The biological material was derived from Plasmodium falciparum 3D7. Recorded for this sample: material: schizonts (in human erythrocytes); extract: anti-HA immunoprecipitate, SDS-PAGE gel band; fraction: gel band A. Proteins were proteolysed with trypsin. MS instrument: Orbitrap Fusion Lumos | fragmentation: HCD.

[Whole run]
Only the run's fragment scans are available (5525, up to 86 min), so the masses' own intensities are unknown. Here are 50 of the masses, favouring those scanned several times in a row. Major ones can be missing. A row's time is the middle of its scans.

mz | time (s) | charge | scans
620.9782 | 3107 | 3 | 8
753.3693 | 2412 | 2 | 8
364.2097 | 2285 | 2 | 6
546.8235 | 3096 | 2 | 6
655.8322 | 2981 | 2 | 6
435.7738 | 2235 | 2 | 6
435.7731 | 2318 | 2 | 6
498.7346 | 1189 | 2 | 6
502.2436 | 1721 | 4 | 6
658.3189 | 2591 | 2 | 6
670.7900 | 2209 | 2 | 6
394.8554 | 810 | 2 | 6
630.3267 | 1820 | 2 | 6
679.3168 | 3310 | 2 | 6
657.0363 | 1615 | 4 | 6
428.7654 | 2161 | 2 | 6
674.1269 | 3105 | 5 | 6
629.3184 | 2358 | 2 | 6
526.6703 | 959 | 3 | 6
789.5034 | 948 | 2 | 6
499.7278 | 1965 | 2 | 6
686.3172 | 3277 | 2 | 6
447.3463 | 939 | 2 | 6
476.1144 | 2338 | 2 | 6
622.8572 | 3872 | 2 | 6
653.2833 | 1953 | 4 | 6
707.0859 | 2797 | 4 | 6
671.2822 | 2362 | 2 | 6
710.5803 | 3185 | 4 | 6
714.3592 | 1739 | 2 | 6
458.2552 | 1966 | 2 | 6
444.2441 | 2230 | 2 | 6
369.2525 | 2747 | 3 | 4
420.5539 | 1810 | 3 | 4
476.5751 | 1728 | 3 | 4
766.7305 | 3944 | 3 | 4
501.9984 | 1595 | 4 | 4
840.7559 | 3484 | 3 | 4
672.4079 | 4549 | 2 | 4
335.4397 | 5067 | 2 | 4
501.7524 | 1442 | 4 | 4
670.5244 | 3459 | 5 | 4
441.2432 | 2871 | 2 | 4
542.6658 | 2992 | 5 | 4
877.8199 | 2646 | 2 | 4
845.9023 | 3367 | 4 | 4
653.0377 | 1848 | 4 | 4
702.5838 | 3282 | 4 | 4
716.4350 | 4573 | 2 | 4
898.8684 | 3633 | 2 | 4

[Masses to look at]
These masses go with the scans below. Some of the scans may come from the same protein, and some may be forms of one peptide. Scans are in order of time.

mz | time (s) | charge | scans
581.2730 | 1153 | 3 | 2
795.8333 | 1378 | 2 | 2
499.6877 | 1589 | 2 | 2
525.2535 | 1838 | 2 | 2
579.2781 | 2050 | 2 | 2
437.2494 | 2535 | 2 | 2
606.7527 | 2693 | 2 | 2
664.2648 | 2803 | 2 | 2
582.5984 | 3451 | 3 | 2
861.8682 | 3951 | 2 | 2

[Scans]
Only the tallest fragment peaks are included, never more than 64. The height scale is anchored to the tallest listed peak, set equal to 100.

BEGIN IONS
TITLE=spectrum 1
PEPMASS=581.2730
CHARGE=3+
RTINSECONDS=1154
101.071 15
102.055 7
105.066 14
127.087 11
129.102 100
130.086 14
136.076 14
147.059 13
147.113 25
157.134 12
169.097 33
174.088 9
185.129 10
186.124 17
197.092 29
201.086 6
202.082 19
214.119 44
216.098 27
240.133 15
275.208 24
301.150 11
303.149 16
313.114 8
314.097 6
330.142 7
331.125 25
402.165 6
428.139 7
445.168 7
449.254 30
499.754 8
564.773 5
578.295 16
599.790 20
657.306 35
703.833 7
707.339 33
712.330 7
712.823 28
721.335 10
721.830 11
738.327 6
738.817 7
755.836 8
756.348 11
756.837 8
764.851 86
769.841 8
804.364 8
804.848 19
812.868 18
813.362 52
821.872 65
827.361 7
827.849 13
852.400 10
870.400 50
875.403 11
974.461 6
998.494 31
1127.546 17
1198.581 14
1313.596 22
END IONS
Match: VNSQDAEKYEEC(+71.04)KK, probability 90%
Peak assignments: 129.102 = y1-H2O; 764.851 = y12²⁺; 821.872 = y13²⁺; 813.362 = y13-NH3²⁺; 870.400 = y6; 214.119 = b2; 657.306 = y10²⁺; 707.339 = y5; 998.494 = y7; 449.254 = y3; 197.092 = b2-NH3; 712.823 = y11-NH3²⁺; 216.098 = internal SQ; 147.113 = y1; 331.125 = internal SQD; 275.208 = y2; 1313.596 = y10; 599.790 = y9²⁺; 202.082 = internal NS; 812.868 = y13-H2O²⁺; 1127.546 = y8; 186.124 = a2; 303.149 = internal C(+71.04)K; 578.295 = y4; 101.071 = Imm-Q; 130.086 = y1-NH3; 136.076 = Imm-Y; 1198.581 = y9; 301.150 = b3; 721.335 = y11²⁺; 852.400 = y6-H2O; 174.088 = internal NS-CO; 313.114 = internal SQD-H2O; 499.754 = y7²⁺; 712.330 = y11-H2O²⁺; 445.168 = internal NSQD; 102.055 = Imm-E; 330.142 = internal NSQ; 402.165 = internal SQDA; 201.086 = internal AE

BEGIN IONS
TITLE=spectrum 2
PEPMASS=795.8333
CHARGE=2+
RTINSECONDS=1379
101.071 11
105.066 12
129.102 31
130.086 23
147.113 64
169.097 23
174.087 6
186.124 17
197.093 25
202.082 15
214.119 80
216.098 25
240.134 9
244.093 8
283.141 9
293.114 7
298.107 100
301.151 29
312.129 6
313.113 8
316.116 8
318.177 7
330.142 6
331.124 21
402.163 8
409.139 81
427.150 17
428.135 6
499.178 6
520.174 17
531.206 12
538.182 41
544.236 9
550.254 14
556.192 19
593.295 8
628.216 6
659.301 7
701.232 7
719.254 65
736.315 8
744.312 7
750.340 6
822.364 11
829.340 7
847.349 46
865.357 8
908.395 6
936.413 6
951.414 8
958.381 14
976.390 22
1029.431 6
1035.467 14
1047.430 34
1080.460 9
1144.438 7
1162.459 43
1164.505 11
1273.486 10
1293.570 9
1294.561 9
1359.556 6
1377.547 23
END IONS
Compared with scan 1, the neutral mass is about 151.15 Da lighter. Recurring here: scan 1's b2, b3 and y1. Moved by the same mass: scan 1's y3 to 298.107 (y2 here), y4 to 427.150 (y3 here), y5 to 556.192 (y4 here), y6 to 719.254 (y5 here), y7 to 847.349 (y6 here).
Match: VNSQDAEKYEEC(+47.98)K, probability 90%
Peak assignments: 298.107 = y2; 409.139 = y3-H2O; 214.119 = b2; 719.254 = y5; 147.113 = y1; 847.349 = y6; 1162.459 = y9; 538.182 = y4-H2O; 1047.430 = y8; 129.102 = y1-H2O; 301.151 = b3; 197.093 = b2-NH3; 216.098 = internal SQ; 130.086 = y1-NH3; 1377.547 = y11; 976.390 = y7; 331.124 = internal SQD; 556.192 = y4; 427.150 = y3; 186.124 = a2; 202.082 = internal NS; 1035.467 = b9; 550.254 = internal EKYE; 958.381 = y7-H2O; 101.071 = Imm-Q; 1164.505 = b10; 1273.486 = y10-NH3; 544.236 = b5; 1293.570 = b11; 283.141 = b3-H2O; 402.163 = internal SQDA; 313.113 = internal SQD-H2O; 316.116 = internal DAE; 244.093 = internal QD; 1144.438 = y9-H2O; 293.114 = internal YE; 744.312 = b7; 829.340 = y6-H2O; 330.142 = internal NSQ; 174.087 = internal NS-CO; 1029.431 = y8-H2O; 312.129 = internal NSQ-H2O

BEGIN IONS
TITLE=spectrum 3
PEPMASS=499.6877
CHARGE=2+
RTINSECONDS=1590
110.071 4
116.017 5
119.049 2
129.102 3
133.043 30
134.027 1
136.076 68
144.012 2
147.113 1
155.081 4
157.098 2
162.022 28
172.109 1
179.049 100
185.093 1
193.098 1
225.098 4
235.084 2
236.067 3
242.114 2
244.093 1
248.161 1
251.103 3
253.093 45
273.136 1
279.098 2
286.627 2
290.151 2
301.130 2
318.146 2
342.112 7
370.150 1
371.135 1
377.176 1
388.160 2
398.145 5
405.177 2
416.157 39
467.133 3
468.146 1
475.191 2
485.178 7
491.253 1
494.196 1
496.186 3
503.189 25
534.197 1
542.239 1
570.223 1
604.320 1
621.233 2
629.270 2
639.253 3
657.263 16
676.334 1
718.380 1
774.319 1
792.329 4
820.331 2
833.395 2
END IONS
Match: DHYSPGYC(+57.02), probability 98%
Peak assignments: 179.049 = y1; 136.076 = Imm-Y; 253.093 = b2; 416.157 = b3; 133.043 = Imm-C(cam); 503.189 = b4; 657.263 = b6; 342.112 = y2; 485.178 = b4-H2O; 398.145 = b3-H2O; 110.071 = Imm-H; 792.329 = a7; 155.081 = internal PG; 225.098 = a2; 639.253 = b6-H2O; 251.103 = internal YS; 496.186 = y4; 820.331 = b7; 318.146 = internal PGY; 388.160 = a3; 405.177 = internal YSPG; 629.270 = a6; 475.191 = a4; 235.084 = b2-H2O; 301.130 = internal HY; 242.114 = internal SPG; 157.098 = internal SP-CO; 185.093 = internal SP; 273.136 = internal HY-CO

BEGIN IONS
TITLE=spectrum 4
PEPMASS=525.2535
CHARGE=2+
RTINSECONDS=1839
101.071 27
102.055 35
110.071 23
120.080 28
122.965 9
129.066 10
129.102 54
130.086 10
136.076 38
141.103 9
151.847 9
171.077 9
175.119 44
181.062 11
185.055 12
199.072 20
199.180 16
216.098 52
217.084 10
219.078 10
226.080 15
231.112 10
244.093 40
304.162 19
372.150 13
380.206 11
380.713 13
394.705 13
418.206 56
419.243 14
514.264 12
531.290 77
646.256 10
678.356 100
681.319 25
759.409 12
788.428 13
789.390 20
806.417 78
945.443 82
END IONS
Match: NEQFLNER, probability 99%
Peak assignments: 678.356 = y5; 806.417 = y6; 531.290 = y4; 418.206 = y3; 216.098 = a2; 175.119 = y1; 244.093 = b2; 102.055 = Imm-E; 120.080 = Imm-F; 101.071 = Imm-Q; 789.390 = y6-NH3; 304.162 = y2; 226.080 = b2-H2O; 372.150 = b3; 394.705 = y6-H2O²⁺; 514.264 = y4-NH3

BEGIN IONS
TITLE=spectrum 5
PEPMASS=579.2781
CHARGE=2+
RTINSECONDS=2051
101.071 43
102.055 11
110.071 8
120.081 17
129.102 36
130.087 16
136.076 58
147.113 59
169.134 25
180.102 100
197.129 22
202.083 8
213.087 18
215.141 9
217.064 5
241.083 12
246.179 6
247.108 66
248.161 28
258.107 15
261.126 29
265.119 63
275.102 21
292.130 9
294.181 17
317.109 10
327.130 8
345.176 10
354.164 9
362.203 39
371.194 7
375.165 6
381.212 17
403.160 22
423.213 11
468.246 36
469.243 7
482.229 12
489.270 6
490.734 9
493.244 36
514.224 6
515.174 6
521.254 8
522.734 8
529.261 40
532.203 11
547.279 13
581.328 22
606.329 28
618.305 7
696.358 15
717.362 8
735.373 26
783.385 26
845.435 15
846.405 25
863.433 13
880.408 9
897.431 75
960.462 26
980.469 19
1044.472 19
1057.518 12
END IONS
Match: IM(+15.99)NSDISSFK, probability 99%
Peak assignments: 897.431 = y8; 147.113 = y1; 129.102 = y1-H2O; 468.246 = y4; 261.126 = b2; 783.385 = y7; 197.129 = b2-CH4SO; 581.328 = y5; 1044.472 = y9; 980.469 = y9-CH4SO; 294.181 = y2; 381.212 = y3; 120.081 = Imm-F; 130.087 = y1-NH3; 696.358 = y6; 547.279 = parent-CH4SO²⁺; 317.109 = internal NSD; 490.734 = y9-CH4SO²⁺; 880.408 = y8-NH3; 522.734 = y9²⁺; 514.224 = y9-NH3²⁺; 375.165 = b3

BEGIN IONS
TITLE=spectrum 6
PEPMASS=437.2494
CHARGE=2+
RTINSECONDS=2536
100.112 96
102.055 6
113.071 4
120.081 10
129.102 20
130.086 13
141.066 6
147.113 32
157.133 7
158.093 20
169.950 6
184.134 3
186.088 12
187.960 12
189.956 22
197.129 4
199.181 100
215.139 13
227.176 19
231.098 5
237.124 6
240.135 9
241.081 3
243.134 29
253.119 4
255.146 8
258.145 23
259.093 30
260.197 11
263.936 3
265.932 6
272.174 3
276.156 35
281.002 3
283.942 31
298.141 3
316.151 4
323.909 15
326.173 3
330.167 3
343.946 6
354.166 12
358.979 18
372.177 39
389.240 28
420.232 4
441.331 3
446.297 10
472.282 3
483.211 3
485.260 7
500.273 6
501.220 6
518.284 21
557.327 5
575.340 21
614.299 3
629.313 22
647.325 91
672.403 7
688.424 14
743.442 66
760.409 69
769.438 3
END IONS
Match: IIEEIEK, probability 90%
Peak assignments: 199.181 = a2; 647.325 = y5; 760.409 = y6; 372.177 = internal IEE; 276.156 = y2; 147.113 = y1; 259.093 = internal EE; 243.134 = internal IE; 389.240 = y3; 258.145 = y2-H2O; 629.313 = y5-H2O; 518.284 = y4; 129.102 = y1-H2O; 227.176 = b2; 215.139 = internal IE-CO; 130.086 = y1-NH3; 354.166 = internal IEE-H2O; 485.260 = b4; 500.273 = y4-H2O; 102.055 = Imm-E; 501.220 = internal EEIE; 231.098 = internal EE-CO; 241.081 = internal EE-H2O

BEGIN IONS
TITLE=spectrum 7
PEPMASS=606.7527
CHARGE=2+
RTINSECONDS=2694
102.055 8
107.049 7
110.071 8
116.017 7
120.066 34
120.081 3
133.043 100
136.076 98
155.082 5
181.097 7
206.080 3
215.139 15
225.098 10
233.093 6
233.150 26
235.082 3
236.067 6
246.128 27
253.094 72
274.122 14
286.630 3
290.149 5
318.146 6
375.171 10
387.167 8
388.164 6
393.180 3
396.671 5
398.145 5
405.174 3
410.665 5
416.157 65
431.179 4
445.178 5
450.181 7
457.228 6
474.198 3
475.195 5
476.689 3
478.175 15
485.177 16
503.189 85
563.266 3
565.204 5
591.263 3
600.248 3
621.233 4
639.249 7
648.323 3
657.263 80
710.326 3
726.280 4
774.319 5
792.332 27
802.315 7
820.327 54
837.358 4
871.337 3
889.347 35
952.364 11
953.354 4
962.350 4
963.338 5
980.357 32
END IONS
Compared with scan 3, this peptide measures about 214.13 Da heavier. The peaks in common include scan 3's b2, b3, b4, b6 and b7. Moved by the same mass: scan 3's y1 to 393.180 (y3 here), y4 to 710.326 (y6 here).
Match: DHYSPGYC(+57.02)LT, probability 99%
Peak assignments: 133.043 = Imm-C(cam); 136.076 = Imm-Y; 503.189 = b4; 657.263 = b6; 253.094 = b2; 416.157 = b3; 820.327 = b7; 120.066 = y1; 980.357 = b8; 792.332 = a7; 246.128 = internal C(+57.02)L-CO; 233.150 = y2; 485.177 = b4-H2O; 215.139 = y2-H2O; 478.175 = internal PGYC(+57.02); 274.122 = internal C(+57.02)L; 952.364 = a8; 225.098 = a2; 375.171 = y3-H2O; 110.071 = Imm-H; 102.055 = y1-H2O; 802.315 = b7-H2O; 639.249 = b6-H2O; 388.164 = a3; 318.146 = internal PGY; 475.195 = a4; 155.082 = internal PG; 410.665 = b7²⁺; 398.145 = b3-H2O; 962.350 = b8-H2O; 600.248 = b5; 710.326 = y6; 393.180 = y3; 405.174 = internal YSPG; 591.263 = internal PGYC(+57.02)L; 235.082 = b2-H2O

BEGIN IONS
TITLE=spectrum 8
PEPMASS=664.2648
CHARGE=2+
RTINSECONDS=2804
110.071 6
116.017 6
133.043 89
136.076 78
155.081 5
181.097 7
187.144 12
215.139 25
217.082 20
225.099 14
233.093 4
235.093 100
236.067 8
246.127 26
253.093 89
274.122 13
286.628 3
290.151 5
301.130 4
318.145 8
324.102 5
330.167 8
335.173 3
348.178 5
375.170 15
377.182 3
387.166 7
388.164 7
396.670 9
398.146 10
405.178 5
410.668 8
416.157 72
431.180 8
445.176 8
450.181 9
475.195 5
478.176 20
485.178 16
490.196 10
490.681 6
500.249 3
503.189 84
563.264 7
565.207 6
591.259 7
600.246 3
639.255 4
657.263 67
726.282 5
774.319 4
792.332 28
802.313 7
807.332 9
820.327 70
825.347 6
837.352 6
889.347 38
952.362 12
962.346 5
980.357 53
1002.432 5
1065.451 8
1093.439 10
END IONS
Compared with scan 7, the neutral mass is about 115.02 Da heavier. Recurring here: scan 7's b2, b3, b4, b5, b6, b7, b7²⁺ and b8. Moved by the same mass: that scan's y1 to 235.093 (y2 here), y2 to 348.178 (y3 here), y6 to 825.347 (y7 here).
Match: DHYSPGYC(+57.02)LTD, probability 99%
Peak assignments: 235.093 = y2; 133.043 = Imm-C(cam); 253.093 = b2; 503.189 = b4; 136.076 = Imm-Y; 416.157 = b3; 820.327 = b7; 657.263 = b6; 980.357 = b8; 792.332 = a7; 246.127 = internal C(+57.02)L-CO; 215.139 = internal LT; 217.082 = y2-H2O; 478.176 = internal PGYC(+57.02); 485.178 = b4-H2O; 375.170 = internal C(+57.02)LT; 225.099 = a2; 274.122 = internal C(+57.02)L; 952.362 = a8; 187.144 = internal LT-CO; 398.146 = b3-H2O; 490.196 = y4-H2O; 1093.439 = b9; 807.332 = y7-H2O; 318.145 = internal PGY; 1065.451 = a9; 410.668 = b7²⁺; 330.167 = y3-H2O; 591.259 = internal PGYC(+57.02)L; 802.313 = b7-H2O; 388.164 = a3; 825.347 = y7; 110.071 = Imm-H; 490.681 = b8²⁺; 324.102 = internal YC(+57.02); 155.081 = internal PG; 962.346 = b8-H2O; 475.195 = a4; 405.178 = internal YSPG; 348.178 = y3; 639.255 = b6-H2O; 301.130 = internal HY; 600.246 = b5

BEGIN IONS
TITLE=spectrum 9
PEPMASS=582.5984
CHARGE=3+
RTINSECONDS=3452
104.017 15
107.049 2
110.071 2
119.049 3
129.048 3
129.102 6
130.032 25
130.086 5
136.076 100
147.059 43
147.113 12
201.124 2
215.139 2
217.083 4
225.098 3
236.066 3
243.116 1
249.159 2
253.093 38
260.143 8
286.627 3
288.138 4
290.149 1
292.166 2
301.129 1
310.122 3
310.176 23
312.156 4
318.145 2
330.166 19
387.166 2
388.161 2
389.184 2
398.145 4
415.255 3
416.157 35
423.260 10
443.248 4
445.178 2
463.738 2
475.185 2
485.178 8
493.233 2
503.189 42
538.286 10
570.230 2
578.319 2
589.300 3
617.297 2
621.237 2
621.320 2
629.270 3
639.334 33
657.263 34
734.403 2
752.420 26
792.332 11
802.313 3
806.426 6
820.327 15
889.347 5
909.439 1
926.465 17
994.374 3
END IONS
Relative to scan 8, the neutral mass is about 418.26 Da heavier. Shared peaks include scan 8's b2, b3, b4, b6 and b7.
Match: DHYSPGYC(+71.04)LTDLYK, probability 90%
Peak assignments: 136.076 = Imm-Y; 503.189 = b4; 253.093 = b2; 416.157 = b3; 657.263 = b6; 639.334 = y5; 752.420 = y6; 310.176 = y2; 330.166 = internal LTD; 926.465 = y7; 820.327 = b7; 147.113 = y1; 792.332 = a7; 538.286 = y4; 423.260 = y3; 260.143 = internal C(+71.04)L-CO; 485.178 = b4-H2O; 129.102 = y1-H2O; 130.086 = y1-NH3; 217.083 = internal TD; 288.138 = internal C(+71.04)L; 312.156 = internal LTD-H2O; 398.145 = b3-H2O; 443.248 = internal LTDL; 225.098 = a2; 629.270 = a6; 994.374 = b8; 802.313 = b7-H2O; 292.166 = y2-H2O; 493.233 = internal TDLY; 215.139 = internal LT; 389.184 = internal C(+71.04)LT; 388.161 = a3; 463.738 = y7²⁺; 110.071 = Imm-H; 621.320 = y5-H2O; 318.145 = internal PGY; 734.403 = y6-H2O; 301.129 = internal HY; 909.439 = y7-NH3

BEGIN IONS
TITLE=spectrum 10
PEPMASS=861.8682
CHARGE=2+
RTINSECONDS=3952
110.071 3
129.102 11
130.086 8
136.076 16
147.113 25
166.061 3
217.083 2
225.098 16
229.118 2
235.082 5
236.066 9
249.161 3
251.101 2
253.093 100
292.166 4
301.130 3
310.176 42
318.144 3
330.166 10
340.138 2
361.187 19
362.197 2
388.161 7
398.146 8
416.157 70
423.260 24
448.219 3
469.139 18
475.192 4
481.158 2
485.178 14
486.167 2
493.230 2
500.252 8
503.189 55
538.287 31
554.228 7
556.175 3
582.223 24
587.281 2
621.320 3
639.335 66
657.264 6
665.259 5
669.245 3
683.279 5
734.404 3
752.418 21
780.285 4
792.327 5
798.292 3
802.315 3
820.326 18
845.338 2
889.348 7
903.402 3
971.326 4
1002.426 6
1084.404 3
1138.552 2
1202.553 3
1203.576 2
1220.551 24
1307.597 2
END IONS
Against scan 9, this peptide measures about 23.05 Da lighter. Shared peaks include that scan's b6, b7, y1, y2, y3, y4, y5 and y6. Moved by the same mass: scan 9's b8 to 971.326.
Match: DHYSPGYC(+47.98)LTDLYK, probability 90%
Peak assignments: 253.093 = b2; 416.157 = b3; 639.335 = y5; 503.189 = b4; 310.176 = y2; 538.287 = y4; 147.113 = y1; 423.260 = y3; 1220.551 = y10; 582.223 = internal PGYC(+47.98)L; 752.418 = y6; 469.139 = internal PGYC(+47.98); 820.326 = b7; 136.076 = Imm-Y; 225.098 = a2; 485.178 = b4-H2O; 129.102 = y1-H2O; 330.166 = internal LTD; 398.146 = b3-H2O; 130.086 = y1-NH3; 388.161 = a3; 657.264 = b6; 792.327 = a7; 235.082 = b2-H2O; 475.192 = a4; 971.326 = b8; 292.166 = y2-H2O; 318.144 = internal PGY; 802.315 = b7-H2O; 301.130 = internal HY; 621.320 = y5-H2O; 110.071 = Imm-H; 1084.404 = b9; 734.404 = y6-H2O; 229.118 = internal DL; 481.158 = internal C(+47.98)LTD; 493.230 = internal TDLY; 486.167 = b8²⁺; 217.083 = internal TD; 251.101 = internal YS

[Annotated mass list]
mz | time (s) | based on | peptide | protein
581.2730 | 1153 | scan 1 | VNSQDAEKYEEC(+71.04)KK | SERA6
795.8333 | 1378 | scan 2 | VNSQDAEKYEEC(+47.98)K | SERA6
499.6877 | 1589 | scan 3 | DHYSPGYC(+57.02) | SERA6
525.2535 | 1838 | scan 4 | NEQFLNER | CLAG3.1 (or a close relative)
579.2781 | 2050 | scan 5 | IM(+15.99)NSDISSFK | Ring-infected erythrocyte surface antigen (Q8I0U6)
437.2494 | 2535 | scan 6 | IIEEIEK | Cytoadherence linked asexual protein 9 (Q8I2G2)
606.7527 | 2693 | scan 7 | DHYSPGYC(+57.02)LT | SERA6
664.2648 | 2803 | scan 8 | DHYSPGYC(+57.02)LTD | SERA6
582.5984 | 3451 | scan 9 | DHYSPGYC(+71.04)LTDLYK | SERA6
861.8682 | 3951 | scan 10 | DHYSPGYC(+47.98)LTDLYK | SERA6

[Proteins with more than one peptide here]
- Scans 1, 2, 3, 7, 8, 9 and 10: 6 peptides of Serine-repeat antigen protein 6 (SERA6, Q9TY96). These scans cover residues 985-998 and 1009-1022 of its 1031 residues.